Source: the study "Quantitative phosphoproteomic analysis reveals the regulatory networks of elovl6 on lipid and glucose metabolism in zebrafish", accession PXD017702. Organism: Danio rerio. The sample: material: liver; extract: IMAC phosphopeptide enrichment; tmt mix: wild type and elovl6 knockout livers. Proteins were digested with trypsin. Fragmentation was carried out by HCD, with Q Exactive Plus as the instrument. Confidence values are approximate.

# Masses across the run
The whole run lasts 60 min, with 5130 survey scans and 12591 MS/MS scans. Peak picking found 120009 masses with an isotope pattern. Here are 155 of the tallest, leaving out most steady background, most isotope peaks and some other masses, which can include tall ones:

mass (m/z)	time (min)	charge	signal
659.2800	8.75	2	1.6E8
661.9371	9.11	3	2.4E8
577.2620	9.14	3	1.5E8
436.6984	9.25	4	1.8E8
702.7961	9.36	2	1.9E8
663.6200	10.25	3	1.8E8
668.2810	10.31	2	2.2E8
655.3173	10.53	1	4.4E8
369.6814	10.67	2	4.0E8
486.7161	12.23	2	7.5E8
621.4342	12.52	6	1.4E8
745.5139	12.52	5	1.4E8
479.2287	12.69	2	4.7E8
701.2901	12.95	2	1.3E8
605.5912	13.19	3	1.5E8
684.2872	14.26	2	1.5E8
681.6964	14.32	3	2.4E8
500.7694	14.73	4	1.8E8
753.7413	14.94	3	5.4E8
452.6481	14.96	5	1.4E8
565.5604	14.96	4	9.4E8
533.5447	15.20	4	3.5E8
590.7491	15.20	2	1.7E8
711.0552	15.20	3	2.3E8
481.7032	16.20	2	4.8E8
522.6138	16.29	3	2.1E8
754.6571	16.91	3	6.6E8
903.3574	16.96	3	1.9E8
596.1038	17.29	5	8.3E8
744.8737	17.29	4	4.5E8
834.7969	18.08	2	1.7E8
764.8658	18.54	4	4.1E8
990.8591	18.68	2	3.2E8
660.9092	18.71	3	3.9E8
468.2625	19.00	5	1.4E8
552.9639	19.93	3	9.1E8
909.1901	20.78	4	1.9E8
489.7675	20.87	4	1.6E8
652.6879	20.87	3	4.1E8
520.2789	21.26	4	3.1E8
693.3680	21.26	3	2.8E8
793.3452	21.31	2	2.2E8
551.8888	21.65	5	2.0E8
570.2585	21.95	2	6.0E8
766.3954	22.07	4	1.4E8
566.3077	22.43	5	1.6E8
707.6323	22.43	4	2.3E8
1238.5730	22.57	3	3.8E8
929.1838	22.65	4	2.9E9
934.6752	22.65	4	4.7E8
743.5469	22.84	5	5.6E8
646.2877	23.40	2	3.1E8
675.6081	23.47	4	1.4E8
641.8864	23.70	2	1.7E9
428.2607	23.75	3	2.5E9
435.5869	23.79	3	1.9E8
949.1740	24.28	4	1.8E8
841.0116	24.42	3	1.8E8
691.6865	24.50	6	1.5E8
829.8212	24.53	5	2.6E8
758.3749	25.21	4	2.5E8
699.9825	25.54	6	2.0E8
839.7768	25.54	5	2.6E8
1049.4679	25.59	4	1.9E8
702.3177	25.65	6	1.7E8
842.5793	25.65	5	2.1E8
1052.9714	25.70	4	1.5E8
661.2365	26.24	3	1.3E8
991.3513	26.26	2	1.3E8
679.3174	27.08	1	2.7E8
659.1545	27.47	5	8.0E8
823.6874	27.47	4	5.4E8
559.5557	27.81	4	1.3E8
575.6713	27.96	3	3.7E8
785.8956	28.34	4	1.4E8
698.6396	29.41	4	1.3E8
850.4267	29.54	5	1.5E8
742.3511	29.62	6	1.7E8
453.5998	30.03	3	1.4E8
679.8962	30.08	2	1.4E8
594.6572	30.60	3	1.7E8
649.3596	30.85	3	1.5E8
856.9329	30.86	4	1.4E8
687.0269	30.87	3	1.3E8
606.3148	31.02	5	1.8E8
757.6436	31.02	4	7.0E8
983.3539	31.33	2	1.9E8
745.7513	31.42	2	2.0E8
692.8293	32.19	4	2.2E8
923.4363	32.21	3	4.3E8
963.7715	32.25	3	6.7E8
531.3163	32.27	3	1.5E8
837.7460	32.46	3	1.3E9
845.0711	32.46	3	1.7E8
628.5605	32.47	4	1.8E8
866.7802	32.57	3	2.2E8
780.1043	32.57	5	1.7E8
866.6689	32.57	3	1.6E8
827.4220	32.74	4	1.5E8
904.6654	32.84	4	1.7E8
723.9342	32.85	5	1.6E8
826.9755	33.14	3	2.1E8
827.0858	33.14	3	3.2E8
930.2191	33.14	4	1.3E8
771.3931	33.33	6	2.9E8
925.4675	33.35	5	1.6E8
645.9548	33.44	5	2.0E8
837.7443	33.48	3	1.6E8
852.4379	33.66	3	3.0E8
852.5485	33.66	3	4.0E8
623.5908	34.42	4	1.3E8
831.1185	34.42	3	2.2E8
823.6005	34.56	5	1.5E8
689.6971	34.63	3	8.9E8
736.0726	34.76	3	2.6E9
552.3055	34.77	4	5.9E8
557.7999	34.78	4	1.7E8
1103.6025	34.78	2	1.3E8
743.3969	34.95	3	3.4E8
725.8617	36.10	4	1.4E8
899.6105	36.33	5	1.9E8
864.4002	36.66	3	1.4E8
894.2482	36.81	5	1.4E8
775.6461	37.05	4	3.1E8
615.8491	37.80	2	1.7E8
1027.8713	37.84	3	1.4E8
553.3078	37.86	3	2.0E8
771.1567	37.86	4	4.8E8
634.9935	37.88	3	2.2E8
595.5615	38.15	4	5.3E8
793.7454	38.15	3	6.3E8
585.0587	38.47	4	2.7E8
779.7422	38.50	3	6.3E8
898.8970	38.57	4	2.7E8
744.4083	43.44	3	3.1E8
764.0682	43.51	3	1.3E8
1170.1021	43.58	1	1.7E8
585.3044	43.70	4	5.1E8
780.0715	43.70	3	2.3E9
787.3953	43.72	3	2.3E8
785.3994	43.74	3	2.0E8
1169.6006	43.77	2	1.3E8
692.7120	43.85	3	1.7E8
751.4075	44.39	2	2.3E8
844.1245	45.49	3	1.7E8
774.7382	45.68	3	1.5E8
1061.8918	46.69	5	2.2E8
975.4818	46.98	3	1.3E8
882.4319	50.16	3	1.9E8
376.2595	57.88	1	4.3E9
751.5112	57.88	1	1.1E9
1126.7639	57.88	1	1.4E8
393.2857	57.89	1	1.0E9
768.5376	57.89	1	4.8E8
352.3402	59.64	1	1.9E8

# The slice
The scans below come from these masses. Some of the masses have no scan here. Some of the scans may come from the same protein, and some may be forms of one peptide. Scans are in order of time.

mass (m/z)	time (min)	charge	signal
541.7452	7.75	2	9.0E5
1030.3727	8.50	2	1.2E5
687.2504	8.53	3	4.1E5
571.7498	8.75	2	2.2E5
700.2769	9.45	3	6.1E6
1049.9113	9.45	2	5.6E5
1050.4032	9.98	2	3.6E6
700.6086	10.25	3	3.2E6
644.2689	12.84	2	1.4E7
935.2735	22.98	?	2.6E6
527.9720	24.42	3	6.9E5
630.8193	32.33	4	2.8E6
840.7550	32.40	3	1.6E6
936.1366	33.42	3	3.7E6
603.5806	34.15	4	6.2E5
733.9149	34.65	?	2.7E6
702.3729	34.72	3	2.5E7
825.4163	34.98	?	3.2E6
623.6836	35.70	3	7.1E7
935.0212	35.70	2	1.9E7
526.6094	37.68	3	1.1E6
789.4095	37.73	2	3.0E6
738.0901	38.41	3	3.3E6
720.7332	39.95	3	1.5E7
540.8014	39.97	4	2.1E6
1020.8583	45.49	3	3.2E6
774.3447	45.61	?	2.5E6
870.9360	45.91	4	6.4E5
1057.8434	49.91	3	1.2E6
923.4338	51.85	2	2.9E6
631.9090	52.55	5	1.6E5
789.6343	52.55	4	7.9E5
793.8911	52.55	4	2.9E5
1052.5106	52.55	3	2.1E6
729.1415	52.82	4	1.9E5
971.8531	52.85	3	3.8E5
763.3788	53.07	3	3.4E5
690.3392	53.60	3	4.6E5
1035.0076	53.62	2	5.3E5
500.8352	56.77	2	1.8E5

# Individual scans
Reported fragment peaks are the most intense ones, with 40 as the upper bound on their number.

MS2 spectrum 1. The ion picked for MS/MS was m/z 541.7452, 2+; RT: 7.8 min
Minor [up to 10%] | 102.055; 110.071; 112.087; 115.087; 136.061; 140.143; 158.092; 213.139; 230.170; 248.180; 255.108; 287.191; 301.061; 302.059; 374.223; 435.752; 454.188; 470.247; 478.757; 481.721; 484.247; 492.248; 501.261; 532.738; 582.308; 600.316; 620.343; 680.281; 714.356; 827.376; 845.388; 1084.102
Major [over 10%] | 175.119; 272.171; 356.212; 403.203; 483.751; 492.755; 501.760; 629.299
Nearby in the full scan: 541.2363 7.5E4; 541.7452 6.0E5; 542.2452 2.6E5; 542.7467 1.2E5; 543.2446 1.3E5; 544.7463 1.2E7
Rank 1: (tmt)-GS(ph)PEGGNR
Chance of being right: 98%
Source protein: Uncharacterized protein lsp1a isoform X1 (lsp1a, A0A8M1RN68)
Fragment annotation:
* 492.755 = p-H3PO4²⁺
* 356.212 = b2-H3PO4
* 629.299 = y6
* 403.203 = y4
* 175.119 = y1
* 532.738 = p-H2O²⁺
* 454.188 = b2
* 230.170 = tag ion
* 112.087 = imm(R-NH3)
* 582.308 = b4-H3PO4
* 680.281 = b4
* 158.092 = y1-NH3
* 287.191 = b1
* 102.055 = imm(E)

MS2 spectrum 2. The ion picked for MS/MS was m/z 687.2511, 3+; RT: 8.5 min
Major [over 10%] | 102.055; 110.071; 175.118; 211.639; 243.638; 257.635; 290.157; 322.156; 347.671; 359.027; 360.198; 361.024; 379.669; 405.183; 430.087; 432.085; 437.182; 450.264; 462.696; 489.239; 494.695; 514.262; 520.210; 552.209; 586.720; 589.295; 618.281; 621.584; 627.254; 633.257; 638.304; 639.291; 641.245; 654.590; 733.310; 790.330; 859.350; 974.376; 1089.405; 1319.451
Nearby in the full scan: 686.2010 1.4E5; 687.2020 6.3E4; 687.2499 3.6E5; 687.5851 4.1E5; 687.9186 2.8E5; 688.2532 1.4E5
Rank 1: (tmt)-M(ox)HEDDDDS(ph)GDEEGQR
Chance of being right: 99%
Source protein: NSFL1 cofactor p47 (nsfl1c, Q5U3U1)
Fragment annotation:
* 360.198 = y3
* 618.281 = y5
* 974.376 = y9-H3PO4
* 494.695 = b6²⁺
* 175.118 = y1
* 654.590 = p-H3PO4³⁺
* 790.330 = y7
* 489.239 = y4
* 379.669 = b4²⁺
* 102.055 = imm(E)
* 859.350 = y8-H3PO4
* 450.264 = b2-CH4SO
* 257.635 = b2²⁺
* 437.182 = b5²⁺
* 552.209 = b7²⁺
* 514.262 = b2
* 1089.405 = y10-H3PO4
* 322.156 = b3²⁺
* 110.071 = imm(H)
* 733.310 = y6
* 586.720 = b8-H3PO4²⁺
* 1319.451 = y12-H3PO4

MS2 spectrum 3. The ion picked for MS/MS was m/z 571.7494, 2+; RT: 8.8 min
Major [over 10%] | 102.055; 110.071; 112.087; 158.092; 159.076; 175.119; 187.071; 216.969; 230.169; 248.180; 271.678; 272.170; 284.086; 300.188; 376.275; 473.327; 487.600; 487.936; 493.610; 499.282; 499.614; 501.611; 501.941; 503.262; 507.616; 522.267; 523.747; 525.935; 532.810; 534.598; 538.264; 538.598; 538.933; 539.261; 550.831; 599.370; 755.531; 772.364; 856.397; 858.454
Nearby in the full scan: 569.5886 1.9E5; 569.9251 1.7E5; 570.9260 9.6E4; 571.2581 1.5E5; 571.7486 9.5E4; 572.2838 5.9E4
Rank 1: no confident match

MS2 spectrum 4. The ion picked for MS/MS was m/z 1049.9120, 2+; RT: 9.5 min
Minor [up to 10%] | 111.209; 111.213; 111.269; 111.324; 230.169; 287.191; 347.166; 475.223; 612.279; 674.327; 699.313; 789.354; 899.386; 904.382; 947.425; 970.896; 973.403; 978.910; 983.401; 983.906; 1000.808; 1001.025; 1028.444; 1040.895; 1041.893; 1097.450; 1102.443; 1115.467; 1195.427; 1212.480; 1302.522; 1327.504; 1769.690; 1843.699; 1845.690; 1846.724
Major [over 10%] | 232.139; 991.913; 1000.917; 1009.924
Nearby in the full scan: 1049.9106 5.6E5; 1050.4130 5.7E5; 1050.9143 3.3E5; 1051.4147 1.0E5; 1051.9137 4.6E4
Rank 1: (tmt)-GTNGDDDS(ph)EAESHQDGR
Chance of being right: 99%
Source protein: Ethanolamine kinase (chkb, Q1LXT9)
Fragment annotation:
* 1000.917 = p-H3PO4²⁺
* 232.139 = y2
* 674.327 = b5
* 789.354 = b6
* 904.382 = b7
* 1212.480 = y11-H3PO4
* 699.313 = y6
* 1097.450 = y10-H3PO4
* 230.169 = tag ion
* 1327.504 = y12-H3PO4
* 973.403 = b8-H3PO4
* 1195.427 = y10
* 1040.895 = p-H2O²⁺
* 347.166 = y3
* 899.386 = y8
* 1302.522 = b11-H3PO4
* 1769.690 = b15-H3PO4
* 287.191 = b1
* 475.223 = y4
* 1102.443 = b9-H3PO4
* 612.279 = y5

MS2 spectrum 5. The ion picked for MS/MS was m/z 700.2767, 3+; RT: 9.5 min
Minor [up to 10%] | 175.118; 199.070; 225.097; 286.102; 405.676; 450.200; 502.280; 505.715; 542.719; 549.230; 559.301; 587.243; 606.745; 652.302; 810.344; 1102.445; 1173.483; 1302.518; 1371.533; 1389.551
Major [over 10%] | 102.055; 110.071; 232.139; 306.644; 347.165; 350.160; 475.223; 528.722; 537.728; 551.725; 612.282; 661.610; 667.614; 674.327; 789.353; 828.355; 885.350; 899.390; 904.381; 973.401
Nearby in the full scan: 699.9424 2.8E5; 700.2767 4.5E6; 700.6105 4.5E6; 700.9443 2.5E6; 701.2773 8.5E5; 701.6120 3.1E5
The same neutral mass as scan 4, at another charge and at about the same time. Shared peaks include scan 4's b5, b6, b7, y2, y3, y4, y5 and y8.
Rank 1: (tmt)-GTNGDDDS(ph)EAESHQDGR
Chance of being right: 99%
Source protein: Ethanolamine kinase (chkb, Q1LXT9)
Fragment annotation:
* 667.614 = p-H3PO4³⁺
* 232.139 = y2
* 674.327 = b5
* 789.353 = b6
* 475.223 = y4
* 828.355 = y7
* 612.282 = y5
* 350.160 = y6²⁺
* 899.390 = y8
* 110.071 = imm(H)
* 306.644 = y5²⁺
* 347.165 = y3
* 885.350 = b15-H3PO4²⁺
* 973.401 = b8-H3PO4
* 904.381 = b7
* 102.055 = imm(E)
* 1102.445 = b9-H3PO4
* 559.301 = b4
* 549.230 = y10-H3PO4²⁺
* 405.676 = y7-H2O²⁺
* 1302.518 = b11-H3PO4
* 450.200 = y8²⁺
* 502.280 = b3
* 606.745 = y11-H3PO4²⁺
* 1173.483 = b10-H3PO4
* 225.097 = SH internal
* 810.344 = y7-H2O
* 505.715 = y9-H2O²⁺
* 175.118 = y1
* 1389.551 = b12-H3PO4

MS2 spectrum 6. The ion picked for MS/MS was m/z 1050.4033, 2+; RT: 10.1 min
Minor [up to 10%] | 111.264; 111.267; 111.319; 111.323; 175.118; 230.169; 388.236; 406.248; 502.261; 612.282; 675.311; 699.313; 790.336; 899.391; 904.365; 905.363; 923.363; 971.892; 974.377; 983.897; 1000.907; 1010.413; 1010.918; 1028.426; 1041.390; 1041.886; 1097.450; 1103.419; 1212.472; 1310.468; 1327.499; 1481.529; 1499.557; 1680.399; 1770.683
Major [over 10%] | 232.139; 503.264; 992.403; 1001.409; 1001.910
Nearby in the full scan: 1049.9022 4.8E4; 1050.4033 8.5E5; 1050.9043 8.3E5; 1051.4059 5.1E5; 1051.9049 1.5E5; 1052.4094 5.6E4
Compared with scan 4, this peptide measures about 0.98 Da heavier. Recurring here: that scan's y2, y5, y6 and y8. Shifted by that mass: that scan's b5 to 675.311, b6 to 790.336, b7 to 905.363.
Rank 1: (tmt)-GTN(deam)GDDDS(ph)EAESHQDGR
Chance of being right: 90%
Source protein: Ethanolamine kinase (chkb, Q1LXT9)
Fragment annotation:
* 1001.910 = p-H3PO4²⁺+i
* 1001.409 = p-H3PO4²⁺
* 503.264 = b3
* 232.139 = y2
* 1499.557 = y14-H3PO4
* 699.313 = y6
* 905.363 = b7
* 790.336 = b6
* 675.311 = b5
* 1097.450 = y10-H3PO4
* 1041.886 = p-NH3²⁺
* 1212.472 = y11-H3PO4
* 230.169 = tag ion
* 1327.499 = y12-H3PO4
* 899.391 = y8
* 388.236 = b2
* 1041.390 = p-H2O²⁺
* 1770.683 = b15-H3PO4
* 1028.426 = y9
* 974.377 = b8-H3PO4
* 1310.468 = y11
* 1103.419 = b9-H3PO4
* 175.118 = y1
* 612.282 = y5

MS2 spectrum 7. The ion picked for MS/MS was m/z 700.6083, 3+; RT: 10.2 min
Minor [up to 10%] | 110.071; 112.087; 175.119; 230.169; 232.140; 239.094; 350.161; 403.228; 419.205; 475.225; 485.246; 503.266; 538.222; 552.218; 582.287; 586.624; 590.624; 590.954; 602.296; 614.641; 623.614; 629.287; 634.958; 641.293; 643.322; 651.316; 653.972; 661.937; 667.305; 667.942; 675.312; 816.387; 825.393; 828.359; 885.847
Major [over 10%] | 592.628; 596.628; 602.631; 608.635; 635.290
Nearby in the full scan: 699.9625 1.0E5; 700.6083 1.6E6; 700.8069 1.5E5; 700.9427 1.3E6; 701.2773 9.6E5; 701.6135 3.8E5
The same neutral mass as scan 6, in a different charge state and at about the same time. Shared peaks include scan 6's b3, b5, y1 and y2.
Rank 1: (tmt)-GTN(deam)GDDDS(ph)EAESHQDGR
Chance of being right: 65%
Source protein: Ethanolamine kinase (chkb, Q1LXT9), if the peptide is right
Fragment annotation:
* 667.942 = p-H3PO4³⁺
* 175.119 = y1
* 232.140 = y2
* 110.071 = imm(H)
* 675.312 = b5
* 503.266 = b3
* 350.161 = y6²⁺
* 112.087 = imm(R-NH3)
* 475.225 = y4
* 230.169 = tag ion
* 885.847 = b15-H3PO4²⁺
* 828.359 = y7

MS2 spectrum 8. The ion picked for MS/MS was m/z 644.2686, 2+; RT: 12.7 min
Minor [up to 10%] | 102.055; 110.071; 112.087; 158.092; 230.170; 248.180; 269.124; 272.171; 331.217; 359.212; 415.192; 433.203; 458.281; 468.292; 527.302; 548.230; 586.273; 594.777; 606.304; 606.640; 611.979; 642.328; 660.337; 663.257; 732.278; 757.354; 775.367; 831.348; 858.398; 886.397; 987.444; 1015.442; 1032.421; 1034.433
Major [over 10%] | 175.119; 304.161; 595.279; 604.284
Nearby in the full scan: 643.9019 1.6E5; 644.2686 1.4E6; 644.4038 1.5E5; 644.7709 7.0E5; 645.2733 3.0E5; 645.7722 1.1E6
Rank 1: (tmt)-EVS(ph)DDEER
Chance of being right: 99%
Source protein: Leucine-rich repeat (in FLII)-interacting protein 1a (lrrfip1a, A0A8M9PSV0)
Fragment annotation:
* 595.279 = p-H3PO4²⁺
* 304.161 = y2
* 175.119 = y1
* 433.203 = y3
* 757.354 = b5-H3PO4
* 886.397 = b6-H3PO4
* 548.230 = y4
* 642.328 = b4-H3PO4
* 359.212 = b1
* 230.170 = tag ion
* 1015.442 = b7-H3PO4
* 112.087 = imm(R-NH3)
* 102.055 = imm(E)
* 158.092 = y1-NH3
* 831.348 = y7-H3PO4
* 663.257 = y5
* 331.217 = a1
* 458.281 = b2
* 527.302 = b3-H3PO4
* 732.278 = y6-H3PO4
* 415.192 = y3-H2O

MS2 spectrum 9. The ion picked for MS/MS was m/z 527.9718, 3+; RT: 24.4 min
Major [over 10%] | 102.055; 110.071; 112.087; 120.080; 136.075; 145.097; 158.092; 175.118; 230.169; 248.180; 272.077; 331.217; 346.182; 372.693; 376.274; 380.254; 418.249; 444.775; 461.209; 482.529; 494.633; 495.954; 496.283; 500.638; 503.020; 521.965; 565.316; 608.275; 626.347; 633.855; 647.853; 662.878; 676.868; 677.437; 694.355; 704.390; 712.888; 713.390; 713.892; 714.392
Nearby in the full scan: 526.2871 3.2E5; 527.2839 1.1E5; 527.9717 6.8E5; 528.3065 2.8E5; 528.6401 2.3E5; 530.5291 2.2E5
Rank 1: (tmt)-TSFEENK(tmt)LR
Chance of being right: 99%
Source protein: Nuclear pore complex protein Nup98-Nup96 (nup98, E7F981)
Fragment annotation:
* 230.169 = tag ion
* 175.118 = y1
* 120.080 = imm(F)
* 444.775 = y5²⁺
* 102.055 = imm(E)
* 694.355 = b4
* 647.853 = b7²⁺
* 626.347 = y8²⁺
* 704.390 = b8²⁺
* 380.254 = y4²⁺
* 112.087 = imm(R-NH3)
* 158.092 = y1-NH3
* 565.316 = b3
* 331.217 = b1
* 418.249 = b2
* 521.965 = p-H2O³⁺

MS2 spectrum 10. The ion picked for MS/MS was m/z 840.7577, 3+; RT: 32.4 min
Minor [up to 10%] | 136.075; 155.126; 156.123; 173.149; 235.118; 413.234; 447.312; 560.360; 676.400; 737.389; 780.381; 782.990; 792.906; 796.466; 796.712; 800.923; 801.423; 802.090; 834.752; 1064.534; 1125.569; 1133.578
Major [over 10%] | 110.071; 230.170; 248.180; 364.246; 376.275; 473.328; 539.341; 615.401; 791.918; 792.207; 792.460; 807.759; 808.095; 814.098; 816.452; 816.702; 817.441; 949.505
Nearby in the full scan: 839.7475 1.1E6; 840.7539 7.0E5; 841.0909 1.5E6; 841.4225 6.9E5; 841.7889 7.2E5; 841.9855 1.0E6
Rank 1: (tmt)-GGS(ph)FQTPK(tmt)DDSWHYK(tmt)
Chance of being right: 80%
Competing matches: (tmt)-GGSFQT(ph)PK(tmt)DDSWHYK(tmt) (20%)
The fragments leave the site open.
Source protein: Exocyst complex component 2 isoform X1 (exoc2, A0AC58I1H7)
Fragment annotation for the leading candidate:
* 808.095 = p-H3PO4³⁺
* 230.170 = tag ion
* 376.275 = y1
* 817.441 = y9²⁺
* 110.071 = imm(H)
* 539.341 = y2
* 949.505 = y5
* 413.234 = b3-H3PO4
* 737.389 = b10-H3PO4²⁺
* 834.752 = p-H2O³⁺
* 136.075 = imm(Y)
* 1064.534 = y6
* 676.400 = y3

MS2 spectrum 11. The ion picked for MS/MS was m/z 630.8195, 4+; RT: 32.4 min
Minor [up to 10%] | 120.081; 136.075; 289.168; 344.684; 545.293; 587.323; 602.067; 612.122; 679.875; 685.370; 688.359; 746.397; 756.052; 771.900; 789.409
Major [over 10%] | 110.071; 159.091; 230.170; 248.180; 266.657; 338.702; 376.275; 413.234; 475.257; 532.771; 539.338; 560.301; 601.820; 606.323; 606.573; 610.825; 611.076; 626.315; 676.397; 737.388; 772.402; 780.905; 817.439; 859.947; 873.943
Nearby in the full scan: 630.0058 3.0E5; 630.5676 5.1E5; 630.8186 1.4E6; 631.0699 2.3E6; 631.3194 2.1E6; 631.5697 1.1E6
Rank 1: (tmt)-GGS(ph)FQTPK(tmt)DDSWHYK(tmt)
Chance of being right: 99%
Source protein: Exocyst complex component 2 isoform X1 (exoc2, A0AC58I1H7)
Fragment annotation:
* 539.338 = y2
* 110.071 = imm(H)
* 376.275 = y1
* 606.323 = p-H3PO4⁴⁺
* 338.702 = y3²⁺
* 606.573 = p-H3PO4⁴⁺+i
* 230.170 = tag ion
* 676.397 = y3
* 159.091 = imm(W)
* 737.388 = b10-H3PO4²⁺
* 817.439 = y9²⁺
* 780.905 = b11-H3PO4²⁺
* 560.301 = b4-H3PO4
* 873.943 = b12-H3PO4²⁺
* 475.257 = y5²⁺
* 413.234 = b3-H3PO4
* 532.771 = y6²⁺
* 626.315 = p-H2O⁴⁺
* 772.402 = PK(tmt)DDS internal
* 679.875 = b9-H3PO4²⁺
* 688.359 = b5-H3PO4
* 120.081 = imm(F)
* 545.293 = y9³⁺
* 789.409 = b6-H3PO4
* 136.075 = imm(Y)
* 685.370 = PK(tmt)DD internal

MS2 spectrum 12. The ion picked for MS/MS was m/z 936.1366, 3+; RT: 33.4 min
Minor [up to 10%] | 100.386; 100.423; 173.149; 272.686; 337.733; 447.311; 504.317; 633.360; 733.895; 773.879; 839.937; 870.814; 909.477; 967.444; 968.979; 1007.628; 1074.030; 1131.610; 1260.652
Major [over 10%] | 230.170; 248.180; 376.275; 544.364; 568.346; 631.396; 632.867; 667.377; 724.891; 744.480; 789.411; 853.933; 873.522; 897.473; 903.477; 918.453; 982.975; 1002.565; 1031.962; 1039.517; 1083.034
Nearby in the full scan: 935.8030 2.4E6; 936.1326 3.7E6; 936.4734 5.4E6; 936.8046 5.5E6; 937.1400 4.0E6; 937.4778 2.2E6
Rank 1: (tmt)-SK(tmt)YGLQES(ph)DEEEEISPAK(tmt)
Chance of being right: 99%
Source protein: Nuclear pore complex protein Nup98-Nup96 (nup98, E7F981)
Fragment annotation:
* 903.477 = p-H3PO4³⁺
* 544.364 = y3
* 631.396 = y4
* 982.975 = b13-H3PO4²⁺
* 230.170 = tag ion
* 724.891 = b9-H3PO4²⁺
* 376.275 = y1
* 744.480 = y5
* 918.453 = b12-H3PO4²⁺
* 568.346 = b6²⁺
* 632.867 = b7²⁺
* 853.933 = b11-H3PO4²⁺
* 1039.517 = b14-H3PO4²⁺
* 789.411 = b10-H3PO4²⁺
* 667.377 = b8-H3PO4²⁺
* 873.522 = y6
* 1031.962 = b13²⁺
* 1083.034 = b15-H3PO4²⁺
* 1002.565 = y7
* 272.686 = y3²⁺
* 504.317 = b5²⁺
* 447.311 = y2
* 773.879 = b9²⁺
* 1007.628 = b5
* 1260.652 = y9
* 1131.610 = y8
* 967.444 = b12²⁺
* 337.733 = b2²⁺

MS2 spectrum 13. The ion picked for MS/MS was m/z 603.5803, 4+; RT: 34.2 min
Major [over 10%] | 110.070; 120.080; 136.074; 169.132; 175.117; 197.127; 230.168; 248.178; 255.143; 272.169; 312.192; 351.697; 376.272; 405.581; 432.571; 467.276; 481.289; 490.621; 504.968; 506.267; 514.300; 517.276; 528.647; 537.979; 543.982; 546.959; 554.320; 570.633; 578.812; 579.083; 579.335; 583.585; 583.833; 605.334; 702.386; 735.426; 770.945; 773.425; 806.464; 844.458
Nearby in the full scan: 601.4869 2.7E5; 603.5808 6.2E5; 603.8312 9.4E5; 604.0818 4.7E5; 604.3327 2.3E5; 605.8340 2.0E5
Rank 1: (tmt)-RPAS(ph)FK(tmt)SPSAAAPVSFPR
Chance of being right: 65%
Competing matches: (tmt)-RPASFK(tmt)S(ph)PSAAAPVSFPR (15%); (tmt)-RPASFK(tmt)SPS(ph)AAAPVSFPR (10%)
The fragments leave the site open.
Source protein: a variant or close relative of EH domain-binding protein 1-like 1b (ehbp1l1b, E7FDY6)
Fragment annotation for the leading candidate:
* 702.386 = y6
* 579.083 = p-H3PO4⁴⁺
* 579.335 = p-H3PO4⁴⁺+i
* 506.267 = y4
* 230.168 = tag ion
* 351.697 = y6²⁺
* 770.945 = b11-H3PO4²⁺
* 546.959 = b11³⁺
* 806.464 = b12-H3PO4²⁺
* 605.334 = y5
* 120.080 = imm(F)
* 169.132 = PV-CO internal
* 312.192 = b4-H3PO4²⁺
* 570.633 = b12³⁺
* 773.425 = y7
* 175.117 = y1
* 197.127 = PV internal
* 255.143 = y2-NH3
* 272.169 = y2
* 735.426 = b10-H3PO4²⁺
* 844.458 = y8

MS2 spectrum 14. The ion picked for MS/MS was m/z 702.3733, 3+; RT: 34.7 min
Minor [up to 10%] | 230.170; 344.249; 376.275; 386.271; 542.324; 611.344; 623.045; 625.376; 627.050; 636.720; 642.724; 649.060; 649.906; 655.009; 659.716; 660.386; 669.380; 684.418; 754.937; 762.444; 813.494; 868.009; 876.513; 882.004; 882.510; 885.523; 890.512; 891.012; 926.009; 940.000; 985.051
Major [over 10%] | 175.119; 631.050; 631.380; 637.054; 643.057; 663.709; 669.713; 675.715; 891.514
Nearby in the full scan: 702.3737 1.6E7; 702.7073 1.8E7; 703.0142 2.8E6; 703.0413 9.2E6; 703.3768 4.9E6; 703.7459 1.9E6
Rank 1: (tmt)-RSS(ph)S(ph)K(tmt)QGLQNLLR
Chance of being right: 50%
Competing matches: (tmt)-RS(ph)SS(ph)K(tmt)QGLQNLLR (40%)
The fragments leave the site open.
Source protein: Uncharacterized protein lsp1a isoform X1 (lsp1a, A0A8M1RN68)
Fragment annotation for the leading candidate:
* 669.713 = p-H3PO4³⁺
* 175.119 = y1
* 230.170 = tag ion
* 649.906 = y9²⁺
* 386.271 = b1
* 542.324 = b3-H3PO4
* 684.418 = y10-H3PO4²⁺
* 813.494 = y7

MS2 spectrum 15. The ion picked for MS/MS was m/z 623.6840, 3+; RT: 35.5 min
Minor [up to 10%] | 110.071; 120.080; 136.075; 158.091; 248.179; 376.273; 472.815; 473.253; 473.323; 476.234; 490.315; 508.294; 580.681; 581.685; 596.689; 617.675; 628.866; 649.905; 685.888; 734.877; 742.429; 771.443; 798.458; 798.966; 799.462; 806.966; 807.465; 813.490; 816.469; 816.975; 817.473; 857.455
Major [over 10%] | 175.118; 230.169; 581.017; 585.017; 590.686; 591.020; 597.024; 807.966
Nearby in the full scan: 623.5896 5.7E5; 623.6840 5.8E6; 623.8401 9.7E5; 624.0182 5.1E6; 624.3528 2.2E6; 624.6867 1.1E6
Rank 1: (tmt)-SSS(ph)K(tmt)QGLQNLLR
Chance of being right: 50%
Competing matches: (tmt)-S(ph)SSK(tmt)QGLQNLLR (25%); (tmt)-SS(ph)SK(tmt)QGLQNLLR (20%)
The fragments leave the site open.
Source protein: Uncharacterized protein lsp1a isoform X1 (lsp1a, A0A8M1RN68)
Fragment annotation for the leading candidate:
* 591.020 = p-H3PO4³⁺
* 175.118 = y1
* 230.169 = tag ion
* 799.462 = b11-H3PO4²⁺+i
* 798.966 = b11-H3PO4²⁺
* 649.905 = y9²⁺
* 685.888 = b9-H3PO4²⁺
* 473.253 = b3-H3PO4
* 617.675 = p-H2O³⁺
* 742.429 = b10-H3PO4²⁺
* 813.490 = y7
* 158.091 = y1-NH3
* 508.294 = b6-H3PO4²⁺
* 734.877 = b9²⁺
* 628.866 = b8-H3PO4²⁺

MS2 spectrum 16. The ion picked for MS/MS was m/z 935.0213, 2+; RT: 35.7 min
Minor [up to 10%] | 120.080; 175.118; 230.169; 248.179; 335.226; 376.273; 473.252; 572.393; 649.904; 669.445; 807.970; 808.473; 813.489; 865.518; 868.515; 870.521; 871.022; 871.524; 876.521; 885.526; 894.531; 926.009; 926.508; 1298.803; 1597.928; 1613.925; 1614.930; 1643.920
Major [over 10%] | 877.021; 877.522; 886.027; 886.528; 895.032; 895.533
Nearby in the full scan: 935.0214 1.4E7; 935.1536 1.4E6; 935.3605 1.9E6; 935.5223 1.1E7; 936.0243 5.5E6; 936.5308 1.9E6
Rank 1: (tmt)-S(ph)SSK(tmt)QGLQNLLR
Chance of being right: 40%
Competing matches: (tmt)-SSS(ph)K(tmt)QGLQNLLR (30%); (tmt)-SS(ph)SK(tmt)QGLQNLLR (20%)
The fragments leave the site open.
Source protein: Uncharacterized protein lsp1a isoform X1 (lsp1a, A0A8M1RN68)
Fragment annotation for the leading candidate:
* 886.528 = p-H3PO4²⁺+i
* 886.027 = p-H3PO4²⁺
* 230.169 = tag ion
* 175.118 = y1
* 926.508 = p-NH3²⁺
* 473.252 = b3-H3PO4
* 926.009 = p-H2O²⁺
* 1298.803 = y9
* 649.904 = y9²⁺
* 813.489 = y7

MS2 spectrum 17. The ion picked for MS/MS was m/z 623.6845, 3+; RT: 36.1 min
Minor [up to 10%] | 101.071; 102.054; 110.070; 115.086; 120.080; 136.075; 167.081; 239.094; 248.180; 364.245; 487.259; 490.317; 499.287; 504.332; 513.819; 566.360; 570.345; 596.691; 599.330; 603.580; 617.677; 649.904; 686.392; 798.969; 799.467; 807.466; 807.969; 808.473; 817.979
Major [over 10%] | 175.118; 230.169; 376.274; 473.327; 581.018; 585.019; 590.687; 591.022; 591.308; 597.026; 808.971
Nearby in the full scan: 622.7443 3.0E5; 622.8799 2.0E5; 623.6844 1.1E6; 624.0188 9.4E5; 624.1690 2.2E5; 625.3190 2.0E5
Rank 1: (tmt)-SSS(ph)K(tmt)QGLQNLLR
Chance of being right: 25%
Competing matches: (tmt)-S(ph)SSK(tmt)QGLQNLLR (20%); (tmt)-SS(ph)SK(tmt)QGLQNLLR (15%)
The fragments leave the site open.
Source protein: Uncharacterized protein lsp1a isoform X1 (lsp1a, A0A8M1RN68), if the peptide is right
Fragment annotation for the leading candidate:
* 591.022 = p-H3PO4³⁺
* 230.169 = tag ion
* 175.118 = y1
* 649.904 = y9²⁺
* 617.677 = p-H2O³⁺
* 799.467 = b11-H3PO4²⁺+i
* 101.071 = imm(Q)
* 798.969 = b11-H3PO4²⁺

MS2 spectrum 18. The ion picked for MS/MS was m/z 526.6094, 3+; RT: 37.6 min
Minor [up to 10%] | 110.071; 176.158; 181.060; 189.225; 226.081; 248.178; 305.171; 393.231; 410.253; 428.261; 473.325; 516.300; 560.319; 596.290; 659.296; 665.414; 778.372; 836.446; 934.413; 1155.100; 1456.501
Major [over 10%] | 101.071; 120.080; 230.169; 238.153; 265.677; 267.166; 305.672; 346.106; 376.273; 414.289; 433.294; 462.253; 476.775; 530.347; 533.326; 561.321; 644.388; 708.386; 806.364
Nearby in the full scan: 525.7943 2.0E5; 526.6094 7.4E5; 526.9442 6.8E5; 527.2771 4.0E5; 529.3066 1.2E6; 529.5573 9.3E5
Rank 1: (tmt)-YS(ph)VFQNPGK(tmt)
Chance of being right: 99%
Source protein: Uncharacterized protein LOC564690 (zgc:174904, A8WGQ6)
Fragment annotation:
* 530.347 = y3
* 120.080 = imm(F)
* 561.321 = b3-H3PO4
* 265.677 = y3²⁺
* 433.294 = y2
* 230.169 = tag ion
* 376.273 = y1
* 462.253 = b2-H3PO4
* 708.386 = b4-H3PO4
* 806.364 = b4
* 644.388 = y4
* 101.071 = imm(Q)
* 659.296 = b3
* 934.413 = b5
* 393.231 = b1
* 836.446 = b5-H3PO4
* 778.372 = a4

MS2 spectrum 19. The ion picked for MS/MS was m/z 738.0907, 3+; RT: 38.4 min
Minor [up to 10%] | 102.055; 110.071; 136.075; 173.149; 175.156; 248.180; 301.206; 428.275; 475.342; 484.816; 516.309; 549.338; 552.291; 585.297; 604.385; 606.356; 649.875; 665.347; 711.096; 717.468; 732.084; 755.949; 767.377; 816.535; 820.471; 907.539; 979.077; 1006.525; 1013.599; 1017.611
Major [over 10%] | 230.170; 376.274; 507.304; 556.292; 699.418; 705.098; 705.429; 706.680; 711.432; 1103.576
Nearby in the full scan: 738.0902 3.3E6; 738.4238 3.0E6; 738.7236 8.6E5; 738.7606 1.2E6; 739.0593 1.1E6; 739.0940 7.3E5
Rank 1: (tmt)-AAGK(tmt)S(ph)LENSVIEVK(tmt)
Chance of being right: 99%
Source protein: UPF0449 protein C19orf25 homolog (si:ch73-238c9.1, A0ACD6B7K8)
Fragment annotation:
* 705.429 = p-H3PO4³⁺
* 230.170 = tag ion
* 376.274 = y1
* 717.468 = y4
* 604.385 = y3
* 428.275 = b5-H3PO4²⁺
* 475.342 = y2
* 649.875 = b9-H3PO4²⁺
* 820.471 = b12-H3PO4²⁺
* 549.338 = b7-H3PO4²⁺
* 301.206 = b1
* 732.084 = p-H2O³⁺
* 755.949 = b11-H3PO4²⁺
* 606.356 = b8-H3PO4²⁺
* 907.539 = y13-H3PO4²⁺
* 816.535 = y5
* 484.816 = b6-H3PO4²⁺
* 1017.611 = y7
* 102.055 = imm(E)

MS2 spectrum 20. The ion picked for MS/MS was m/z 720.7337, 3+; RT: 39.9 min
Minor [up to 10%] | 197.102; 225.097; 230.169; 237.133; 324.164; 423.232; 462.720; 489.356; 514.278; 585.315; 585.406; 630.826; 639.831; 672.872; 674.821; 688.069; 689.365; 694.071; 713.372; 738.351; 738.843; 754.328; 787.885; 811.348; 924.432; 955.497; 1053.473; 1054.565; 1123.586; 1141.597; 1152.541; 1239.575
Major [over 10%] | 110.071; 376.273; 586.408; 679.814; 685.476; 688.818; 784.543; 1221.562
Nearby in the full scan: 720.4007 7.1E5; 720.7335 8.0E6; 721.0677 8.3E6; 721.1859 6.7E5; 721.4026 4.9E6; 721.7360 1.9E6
Rank 1: (tmt)-T(ph)NSAAGIEVSHVVPIK(tmt)
Chance of being right: 60%
Competing matches: (tmt)-TNS(ph)AAGIEVSHVVPIK(tmt) (40%)
The fragments leave the site open.
Source protein: Rho/rac guanine nucleotide exchange factor (GEF) 18a (arhgef18a, A0ACD6B6M1)
Fragment annotation for the leading candidate:
* 586.408 = y3
* 110.071 = imm(H)
* 685.476 = y4
* 376.273 = y1
* 1221.562 = b10-H2O
* 679.814 = b11-H2O²⁺
* 784.543 = y5
* 688.818 = b11²⁺
* 738.351 = b12²⁺
* 230.169 = tag ion
* 639.831 = b11-H3PO4²⁺
* 1053.473 = b8
* 688.069 = p-H3PO4³⁺
* 1141.597 = b10-H3PO4
* 811.348 = b6
* 324.164 = VSH internal
* 924.432 = b7
* 197.102 = SH-CO internal
* 689.365 = b12-H3PO4²⁺
* 514.278 = b3-H3PO4
* 955.497 = b8-H3PO4
* 1152.541 = b9
* 489.356 = y2
* 787.885 = b13²⁺
* 754.328 = b5
* 225.097 = SH internal
* 713.372 = b6-H3PO4
* 237.133 = HV internal
* 1054.565 = b9-H3PO4
* 585.315 = b4-H3PO4
* 423.232 = VSHV internal
* 1239.575 = b10

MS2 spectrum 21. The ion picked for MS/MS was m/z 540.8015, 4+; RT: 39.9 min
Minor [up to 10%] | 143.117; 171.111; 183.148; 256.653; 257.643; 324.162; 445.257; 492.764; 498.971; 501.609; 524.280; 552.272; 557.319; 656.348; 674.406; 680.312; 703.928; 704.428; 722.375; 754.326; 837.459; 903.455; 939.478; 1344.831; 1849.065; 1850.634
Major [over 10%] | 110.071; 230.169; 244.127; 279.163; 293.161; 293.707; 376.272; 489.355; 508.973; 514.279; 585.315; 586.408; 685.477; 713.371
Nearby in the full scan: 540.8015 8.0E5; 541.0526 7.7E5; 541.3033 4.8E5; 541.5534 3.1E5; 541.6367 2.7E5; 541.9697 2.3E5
Rank 1: (tmt)-TNS(ph)AAGIEVSHVVPIK(tmt)
Chance of being right: 95%
Source protein: Rho/rac guanine nucleotide exchange factor (GEF) 18a (arhgef18a, A0ACD6B6M1)
Fragment annotation:
* 586.408 = y3
* 376.272 = y1
* 585.315 = b4-H3PO4
* 514.279 = b3-H3PO4
* 685.477 = y4
* 230.169 = tag ion
* 110.071 = imm(H)
* 713.371 = b6-H3PO4
* 489.355 = y2
* 293.707 = y3²⁺
* 143.117 = GI-CO internal
* 656.348 = b5-H3PO4
* 754.326 = b5
* 324.162 = VSH internal
* 171.111 = GI internal
* 445.257 = b2
* 703.928 = y11²⁺

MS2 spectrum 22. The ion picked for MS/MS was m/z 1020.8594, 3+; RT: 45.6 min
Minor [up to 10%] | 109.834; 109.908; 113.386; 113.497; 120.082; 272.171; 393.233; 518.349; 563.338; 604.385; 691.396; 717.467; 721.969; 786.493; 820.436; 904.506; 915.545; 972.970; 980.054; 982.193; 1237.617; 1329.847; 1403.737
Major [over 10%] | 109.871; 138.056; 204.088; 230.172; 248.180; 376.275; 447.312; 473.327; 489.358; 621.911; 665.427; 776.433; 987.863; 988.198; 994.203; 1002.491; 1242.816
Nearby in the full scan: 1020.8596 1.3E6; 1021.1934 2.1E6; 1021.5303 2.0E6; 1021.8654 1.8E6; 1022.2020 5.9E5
Rank 1: (tmt)-YGLQES(ph)DEEEEISPAK(tmt)LDLK(tmt)
Chance of being right: 99%
Source protein: Nuclear pore complex protein Nup98-Nup96 (nup98, E7F981)
Fragment annotation:
* 988.198 = p-H3PO4³⁺
* 230.172 = tag ion
* 489.358 = y2
* 376.275 = y1
* 621.911 = y7²⁺
* 665.427 = y8²⁺
* 1242.816 = y7
* 1237.617 = b18-H3PO4²⁺
* 393.233 = b1
* 563.338 = b3
* 691.396 = b4
* 721.969 = y9²⁺
* 604.385 = y3
* 820.436 = b5
* 1329.847 = y8
* 980.054 = y13²⁺
* 786.493 = y10²⁺
* 717.467 = y4

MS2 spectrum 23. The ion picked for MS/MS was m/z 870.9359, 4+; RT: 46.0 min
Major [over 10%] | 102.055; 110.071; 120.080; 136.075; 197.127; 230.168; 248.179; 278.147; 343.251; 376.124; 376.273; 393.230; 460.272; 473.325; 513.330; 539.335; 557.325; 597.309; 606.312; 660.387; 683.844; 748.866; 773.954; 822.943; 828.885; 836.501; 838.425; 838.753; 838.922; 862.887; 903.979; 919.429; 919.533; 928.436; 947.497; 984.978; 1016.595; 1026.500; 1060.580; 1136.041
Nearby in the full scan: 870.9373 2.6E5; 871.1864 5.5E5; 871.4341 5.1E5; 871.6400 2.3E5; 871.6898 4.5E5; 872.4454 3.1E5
Rank 1: (tmt)-YPGLPHTQNEEC(cam)SLLTEAPPT(ph)PSLYK(tmt)
Chance of being right: 90%
Source protein: Palmitoyltransferase ZDHHC5-B (zdhhc5b, E7FBS9)
Fragment annotation:
* 606.312 = y8²⁺
* 376.273 = y1
* 230.168 = tag ion
* 836.501 = y5
* 376.124 = PPT(ph) internal
* 460.272 = y6-H3PO4²⁺
* 557.325 = y8-H3PO4²⁺
* 660.387 = b4
* 919.429 = b14-H2O²⁺
* 539.335 = y2
* 928.436 = b14²⁺
* 136.075 = imm(Y)
* 862.887 = b13-H2O²⁺
* 393.230 = b1
* 110.071 = imm(H)
* 102.055 = imm(E)
* 683.844 = b10²⁺
* 1026.500 = b16-H2O²⁺
* 984.978 = b15²⁺
* 919.533 = y6-H3PO4
* 597.309 = y8-H2O²⁺
* 1016.595 = y7-H3PO4

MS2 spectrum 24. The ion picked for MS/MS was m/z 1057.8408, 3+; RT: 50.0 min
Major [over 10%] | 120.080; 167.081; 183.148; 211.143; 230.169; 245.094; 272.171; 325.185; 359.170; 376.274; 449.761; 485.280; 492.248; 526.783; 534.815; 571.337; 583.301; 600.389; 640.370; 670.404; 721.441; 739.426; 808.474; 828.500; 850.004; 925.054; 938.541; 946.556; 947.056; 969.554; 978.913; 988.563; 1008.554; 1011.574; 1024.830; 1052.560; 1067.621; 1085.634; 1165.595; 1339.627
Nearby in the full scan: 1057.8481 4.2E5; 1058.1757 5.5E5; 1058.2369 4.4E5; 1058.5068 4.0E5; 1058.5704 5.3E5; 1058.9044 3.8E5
Rank 1: (tmt)-NINVS(ph)PTDGDDPFNPLNPM(ox)SPTFK(tmt)
Chance of being right: 90%
Source protein: Uncharacterized protein lsp1a isoform X1 (lsp1a, A0A8M1RN68)
Fragment annotation:
* 1052.560 = y7
* 721.441 = y4
* 988.563 = y7-CH4SO
* 325.185 = NPL internal
* 230.169 = tag ion
* 376.274 = y1
* 808.474 = y5
* 526.783 = y7²⁺
* 739.426 = b5-H3PO4
* 359.170 = PFN internal
* 120.080 = imm(F)
* 670.404 = b4
* 571.337 = b3
* 1339.627 = b11-H3PO4

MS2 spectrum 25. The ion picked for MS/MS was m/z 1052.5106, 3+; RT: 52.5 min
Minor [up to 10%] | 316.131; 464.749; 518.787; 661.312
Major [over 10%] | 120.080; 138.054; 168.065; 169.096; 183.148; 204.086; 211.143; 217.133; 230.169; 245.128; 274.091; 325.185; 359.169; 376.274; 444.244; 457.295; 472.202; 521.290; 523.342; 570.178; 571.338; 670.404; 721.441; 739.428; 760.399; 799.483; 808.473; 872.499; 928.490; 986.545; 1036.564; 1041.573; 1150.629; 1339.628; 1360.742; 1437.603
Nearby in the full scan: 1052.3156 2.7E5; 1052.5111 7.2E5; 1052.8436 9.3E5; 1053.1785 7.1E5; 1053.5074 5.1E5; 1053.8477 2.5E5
Compared with scan 24, this peptide measures about 15.99 Da lighter. Shared peaks include scan 24's b3, b4, y1, y4 and y5. Moved by the same mass, divided by the ion's charge: scan 24's y7 to 1036.564, y7²⁺ to 518.787.
Rank 1: (tmt)-NINVS(ph)PTDGDDPFNPLNPMSPTFK(tmt)
Chance of being right: 98%
Source protein: Uncharacterized protein lsp1a isoform X1 (lsp1a, A0A8M1RN68)
Fragment annotation:
* 1036.564 = y7
* 721.441 = y4
* 325.185 = NPL internal
* 808.473 = y5
* 376.274 = y1
* 739.428 = b5-H3PO4
* 359.169 = PFN internal
* 230.169 = tag ion
* 183.148 = PL-CO internal
* 211.143 = PL internal
* 670.404 = b4
* 1339.628 = b11-H3PO4
* 571.338 = b3
* 523.342 = y2
* 217.133 = PF-CO internal
* 457.295 = b2
* 1437.603 = b11
* 1360.742 = y10
* 245.128 = PF internal
* 120.080 = imm(F)
* 316.131 = PMS internal
* 518.787 = y7²⁺

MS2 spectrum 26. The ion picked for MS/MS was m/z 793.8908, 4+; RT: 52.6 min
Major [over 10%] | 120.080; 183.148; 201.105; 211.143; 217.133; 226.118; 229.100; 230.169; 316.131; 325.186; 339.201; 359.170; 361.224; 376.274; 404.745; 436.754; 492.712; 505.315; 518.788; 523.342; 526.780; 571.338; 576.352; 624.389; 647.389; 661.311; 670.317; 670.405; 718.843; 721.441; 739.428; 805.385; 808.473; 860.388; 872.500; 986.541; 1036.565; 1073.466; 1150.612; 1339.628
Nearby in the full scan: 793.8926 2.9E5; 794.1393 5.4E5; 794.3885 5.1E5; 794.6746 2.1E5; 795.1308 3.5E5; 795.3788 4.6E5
Rank 1: (tmt)-NINVS(ph)PTDGDDPFNP(ox)LNPMSPTFK(tmt) selected as M+1
Chance of being right: 55%
Competing matches: (tmt)-NINVS(ph)PTDGDDP(ox)FNPLNPMSPTFK(tmt) selected as M+1 (20%); (tmt)-NINVS(ph)PTDGDDPFNPLNPM(ox)SPTFK(tmt) selected as M+1 (15%)
The fragments leave the site open.
Source protein: Uncharacterized protein lsp1a isoform X1 (lsp1a, A0A8M1RN68)
Fragment annotation for the leading candidate:
* 721.441 = y4
* 1036.565 = y7
* 808.473 = y5
* 325.186 = LNP internal
* 376.274 = y1
* 739.428 = b5-H3PO4
* 120.080 = imm(F)
* 359.170 = PFN internal
* 523.342 = y2
* 361.224 = y4²⁺
* 571.338 = b3
* 1339.628 = b11-H3PO4
* 404.745 = y5²⁺
* 1150.612 = y8
* 316.131 = PMS internal
* 230.169 = tag ion
* 624.389 = y3
* 670.405 = b4
* 518.788 = y7²⁺
* 229.100 = PM internal
* 201.105 = PM-CO internal

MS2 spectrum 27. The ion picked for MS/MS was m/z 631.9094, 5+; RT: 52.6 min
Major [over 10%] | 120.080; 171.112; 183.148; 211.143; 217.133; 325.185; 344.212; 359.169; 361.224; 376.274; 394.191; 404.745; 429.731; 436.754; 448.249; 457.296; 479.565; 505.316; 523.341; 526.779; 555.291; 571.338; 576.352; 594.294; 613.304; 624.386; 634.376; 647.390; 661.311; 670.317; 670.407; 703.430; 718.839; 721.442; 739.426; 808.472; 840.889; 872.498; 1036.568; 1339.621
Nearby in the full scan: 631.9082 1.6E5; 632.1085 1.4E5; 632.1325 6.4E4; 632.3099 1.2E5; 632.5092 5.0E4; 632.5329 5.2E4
The same neutral mass as scan 25, in a different charge state and at about the same time. Recurring here: scan 25's b2, b3, b4, y1, y2, y4, y5 and y7.
Rank 1: (tmt)-NINVS(ph)PTDGDDPFNPLNPMSPTFK(tmt)
Chance of being right: 98%
Source protein: Uncharacterized protein lsp1a isoform X1 (lsp1a, A0A8M1RN68)
Fragment annotation:
* 120.080 = imm(F)
* 376.274 = y1
* 523.341 = y2
* 721.442 = y4
* 361.224 = y4²⁺
* 325.185 = NPL internal
* 571.338 = b3
* 624.386 = y3
* 404.745 = y5²⁺
* 1339.621 = b11-H3PO4
* 183.148 = PL-CO internal
* 359.169 = PFN internal
* 739.426 = b5-H3PO4
* 703.430 = y4-H2O
* 808.472 = y5
* 211.143 = PL internal
* 1036.568 = y7
* 457.296 = b2
* 344.212 = b1
* 670.407 = b4

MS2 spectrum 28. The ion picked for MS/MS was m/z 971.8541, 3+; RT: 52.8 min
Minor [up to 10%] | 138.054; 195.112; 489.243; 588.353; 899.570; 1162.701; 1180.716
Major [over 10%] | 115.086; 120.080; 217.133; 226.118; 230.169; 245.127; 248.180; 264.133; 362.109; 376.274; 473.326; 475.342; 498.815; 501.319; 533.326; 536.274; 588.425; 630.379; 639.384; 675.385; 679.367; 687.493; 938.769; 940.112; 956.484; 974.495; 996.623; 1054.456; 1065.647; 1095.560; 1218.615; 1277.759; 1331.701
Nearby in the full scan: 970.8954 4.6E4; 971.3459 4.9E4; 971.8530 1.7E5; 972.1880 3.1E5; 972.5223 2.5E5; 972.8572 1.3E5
Rank 1: (tmt)-ASLSSPSDPFLPQPPS(ph)PPDVLVK(tmt)
Chance of being right: 99%
Source protein: EH domain-binding protein 1-like 1b (ehbp1l1b, E7FDY6)
Fragment annotation:
* 679.367 = y10²⁺
* 974.495 = b8
* 996.623 = y7
* 376.274 = y1
* 226.118 = PQ internal
* 362.109 = PPS(ph) internal
* 1331.701 = b11
* 498.815 = y7²⁺
* 533.326 = y8-H3PO4²⁺
* 1218.615 = b10
* 675.385 = b5
* 230.169 = tag ion
* 630.379 = y10-H3PO4²⁺
* 687.493 = y4
* 588.425 = y3
* 217.133 = PF-CO internal
* 475.342 = y2
* 956.484 = b8-H2O
* 120.080 = imm(F)
* 245.127 = PF internal
* 1065.647 = y8-H3PO4
* 501.319 = b3
* 473.326 = a3
* 899.570 = y6
* 195.112 = PP internal
* 588.353 = b4
* 1162.701 = y9-H3PO4

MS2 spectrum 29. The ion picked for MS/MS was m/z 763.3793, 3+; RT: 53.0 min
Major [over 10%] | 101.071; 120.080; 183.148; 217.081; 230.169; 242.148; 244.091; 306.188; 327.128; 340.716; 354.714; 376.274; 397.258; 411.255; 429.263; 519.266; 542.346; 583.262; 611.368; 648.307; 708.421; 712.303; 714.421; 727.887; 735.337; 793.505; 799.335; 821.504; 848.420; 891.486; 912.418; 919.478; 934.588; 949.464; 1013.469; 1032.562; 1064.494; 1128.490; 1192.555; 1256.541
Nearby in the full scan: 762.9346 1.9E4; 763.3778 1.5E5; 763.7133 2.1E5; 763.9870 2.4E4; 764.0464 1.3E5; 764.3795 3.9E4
Rank 1: (tmt)-AQLS(ph)PLLQDTISEFNM(ox)R
Chance of being right: 99%
Source protein: Nuclear pore complex protein Nup98-Nup96 (nup98, E7F981)
Fragment annotation:
* 611.368 = b4-H3PO4
* 735.337 = y6-CH4SO
* 799.335 = y6
* 821.504 = b6-H3PO4
* 919.478 = b6
* 934.588 = b7-H3PO4
* 1064.494 = y9-CH4SO
* 1032.562 = b7
* 120.080 = imm(F)
* 848.420 = y7-CH4SO
* 1192.555 = y10-CH4SO
* 583.262 = y4
* 230.169 = tag ion
* 411.255 = b2-H2O
* 242.148 = QL internal
* 912.418 = y7
* 1128.490 = y9
* 101.071 = imm(Q)
* 244.091 = QD internal
* 519.266 = y4-CH4SO
* 1013.469 = y8
* 949.464 = y8-CH4SO
* 217.081 = DT internal
* 891.486 = a6
* 648.307 = y5-CH4SO
* 429.263 = b2
* 712.303 = y5
* 708.421 = b5-H3PO4
* 1256.541 = y10
* 542.346 = b3

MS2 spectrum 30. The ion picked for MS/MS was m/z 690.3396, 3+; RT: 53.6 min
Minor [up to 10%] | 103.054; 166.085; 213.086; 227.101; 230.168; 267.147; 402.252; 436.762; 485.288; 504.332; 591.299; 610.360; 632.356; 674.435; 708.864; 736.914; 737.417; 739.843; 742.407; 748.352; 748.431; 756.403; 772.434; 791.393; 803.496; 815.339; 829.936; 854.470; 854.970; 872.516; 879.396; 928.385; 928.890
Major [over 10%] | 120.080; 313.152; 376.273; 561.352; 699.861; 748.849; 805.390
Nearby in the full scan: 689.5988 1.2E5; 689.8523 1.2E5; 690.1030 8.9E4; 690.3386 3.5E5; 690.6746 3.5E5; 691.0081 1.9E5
Rank 1: (tmt)-TK(tmt)DS(ph)PNAEDIFFF
Chance of being right: 99%
Source protein: Rho/rac guanine nucleotide exchange factor (GEF) 18a (arhgef18a, A0ACD6B6M1)
Fragment annotation:
* 120.080 = imm(F)
* 748.849 = b9²⁺
* 699.861 = b9-H3PO4²⁺
* 313.152 = y2
* 805.390 = b10²⁺
* 166.085 = y1
* 402.252 = b3²⁺
* 756.403 = b10-H3PO4²⁺
* 436.762 = b4-H3PO4²⁺
* 230.168 = tag ion
* 872.516 = b4-H3PO4
* 591.299 = b6²⁺
* 739.843 = b9-H2O²⁺
* 485.288 = b5-H3PO4²⁺
* 829.936 = b11-H3PO4²⁺
* 803.496 = b3

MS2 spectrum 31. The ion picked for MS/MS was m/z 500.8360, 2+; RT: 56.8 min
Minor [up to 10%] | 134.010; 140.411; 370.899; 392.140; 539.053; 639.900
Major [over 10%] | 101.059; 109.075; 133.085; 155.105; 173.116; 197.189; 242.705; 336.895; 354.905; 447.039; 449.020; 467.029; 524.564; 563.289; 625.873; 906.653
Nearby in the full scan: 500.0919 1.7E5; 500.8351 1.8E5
Rank 1: no confident match

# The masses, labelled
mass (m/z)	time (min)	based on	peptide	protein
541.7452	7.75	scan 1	(tmt)-GS(ph)PEGGNR	lsp1a
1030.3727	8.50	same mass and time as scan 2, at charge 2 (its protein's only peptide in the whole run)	(tmt)-M(ox)HEDDDDS(ph)GDEEGQR	nsfl1c (rests on one peptide)
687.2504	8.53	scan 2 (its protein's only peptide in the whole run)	(tmt)-M(ox)HEDDDDS(ph)GDEEGQR	nsfl1c (rests on one peptide)
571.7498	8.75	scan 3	unlabelled	-
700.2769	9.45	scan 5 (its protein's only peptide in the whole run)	(tmt)-GTNGDDDS(ph)EAESHQDGR	chkb (rests on one peptide)
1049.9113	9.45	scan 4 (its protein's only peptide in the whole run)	(tmt)-GTNGDDDS(ph)EAESHQDGR	chkb (rests on one peptide)
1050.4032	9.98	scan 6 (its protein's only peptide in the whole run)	(tmt)-GTN(deam)GDDDS(ph)EAESHQDGR	chkb (rests on one peptide)
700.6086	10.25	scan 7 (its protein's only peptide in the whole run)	(tmt)-GTN(deam)GDDDS(ph)EAESHQDGR (uncertain)	chkb, if the peptide is right (rests on one peptide)
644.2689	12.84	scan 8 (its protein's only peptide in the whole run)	(tmt)-EVS(ph)DDEER	lrrfip1a (rests on one peptide)
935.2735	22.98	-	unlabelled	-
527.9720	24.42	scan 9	(tmt)-TSFEENK(tmt)LR	nup98
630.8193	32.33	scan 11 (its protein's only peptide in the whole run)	(tmt)-GGS(ph)FQTPK(tmt)DDSWHYK(tmt)	exoc2 (rests on one peptide)
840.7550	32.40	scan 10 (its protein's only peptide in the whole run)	(tmt)-GGS(ph)FQTPK(tmt)DDSWHYK(tmt) (site uncertain)	exoc2 (rests on one peptide)
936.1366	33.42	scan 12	(tmt)-SK(tmt)YGLQES(ph)DEEEEISPAK(tmt)	nup98
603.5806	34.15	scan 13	(tmt)-RPAS(ph)FK(tmt)SPSAAAPVSFPR (site uncertain)	a variant or close relative of ehbp1l1b
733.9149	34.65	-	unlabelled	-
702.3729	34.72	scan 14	(tmt)-RSS(ph)S(ph)K(tmt)QGLQNLLR (site uncertain)	lsp1a
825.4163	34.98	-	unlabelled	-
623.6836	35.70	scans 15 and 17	(tmt)-SSS(ph)K(tmt)QGLQNLLR (site uncertain)	lsp1a
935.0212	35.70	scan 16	(tmt)-S(ph)SSK(tmt)QGLQNLLR (site uncertain)	lsp1a
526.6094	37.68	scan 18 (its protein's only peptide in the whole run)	(tmt)-YS(ph)VFQNPGK(tmt)	Uncharacterized protein LOC564690 (A8WGQ6) (rests on one peptide)
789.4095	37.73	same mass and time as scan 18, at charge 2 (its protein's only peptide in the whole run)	(tmt)-YS(ph)VFQNPGK(tmt)	Uncharacterized protein LOC564690 (A8WGQ6) (rests on one peptide)
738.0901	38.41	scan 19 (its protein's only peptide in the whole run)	(tmt)-AAGK(tmt)S(ph)LENSVIEVK(tmt)	si:ch73-238c9.1 (rests on one peptide)
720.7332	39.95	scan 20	(tmt)-T(ph)NSAAGIEVSHVVPIK(tmt) (site uncertain)	arhgef18a
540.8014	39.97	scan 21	(tmt)-TNS(ph)AAGIEVSHVVPIK(tmt)	arhgef18a
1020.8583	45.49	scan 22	(tmt)-YGLQES(ph)DEEEEISPAK(tmt)LDLK(tmt)	nup98
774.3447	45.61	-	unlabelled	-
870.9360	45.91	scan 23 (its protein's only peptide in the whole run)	(tmt)-YPGLPHTQNEEC(cam)SLLTEAPPT(ph)PSLYK(tmt)	zdhhc5b (rests on one peptide)
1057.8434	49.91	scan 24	(tmt)-NINVS(ph)PTDGDDPFNPLNPM(ox)SPTFK(tmt)	lsp1a
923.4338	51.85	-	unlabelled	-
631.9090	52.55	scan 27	(tmt)-NINVS(ph)PTDGDDPFNPLNPMSPTFK(tmt)	lsp1a
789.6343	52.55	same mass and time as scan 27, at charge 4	(tmt)-NINVS(ph)PTDGDDPFNPLNPMSPTFK(tmt)	lsp1a
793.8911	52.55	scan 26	(tmt)-NINVS(ph)PTDGDDPFNP(ox)LNPMSPTFK(tmt) selected as M+1 (site uncertain)	lsp1a
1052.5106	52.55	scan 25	(tmt)-NINVS(ph)PTDGDDPFNPLNPMSPTFK(tmt)	lsp1a
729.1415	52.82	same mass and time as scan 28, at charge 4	(tmt)-ASLSSPSDPFLPQPPS(ph)PPDVLVK(tmt)	ehbp1l1b
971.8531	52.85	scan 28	(tmt)-ASLSSPSDPFLPQPPS(ph)PPDVLVK(tmt)	ehbp1l1b
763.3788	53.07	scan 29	(tmt)-AQLS(ph)PLLQDTISEFNM(ox)R	nup98
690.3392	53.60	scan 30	(tmt)-TK(tmt)DS(ph)PNAEDIFFF	arhgef18a
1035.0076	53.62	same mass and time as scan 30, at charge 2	(tmt)-TK(tmt)DS(ph)PNAEDIFFF	arhgef18a
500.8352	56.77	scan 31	unlabelled	-

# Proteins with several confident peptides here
- Scans 1, 14, 15, 16, 24, 25, 26 and 27: 4 peptides of Uncharacterized protein lsp1a isoform X1 (lsp1a, A0A8M1RN68). These scans cover residues 8-20, 348-371 and 479-486 of its 568 residues. Scan 17 may belong here too.
- Scans 9, 12, 22 and 29: 4 peptides of Nuclear pore complex protein Nup98-Nup96 (nup98, E7F981). These scans cover residues 677-693, 882-903 and 967-975 of its 1814 residues.
- Scans 13 and 28: 2 peptides of EH domain-binding protein 1-like 1b (ehbp1l1b, E7FDY6) or of its close relatives.
- Scans 20, 21 and 30: 2 peptides of Rho/rac guanine nucleotide exchange factor (GEF) 18a (arhgef18a, A0ACD6B6M1). These scans cover residues 846-861 and 928-940 of its 940 residues.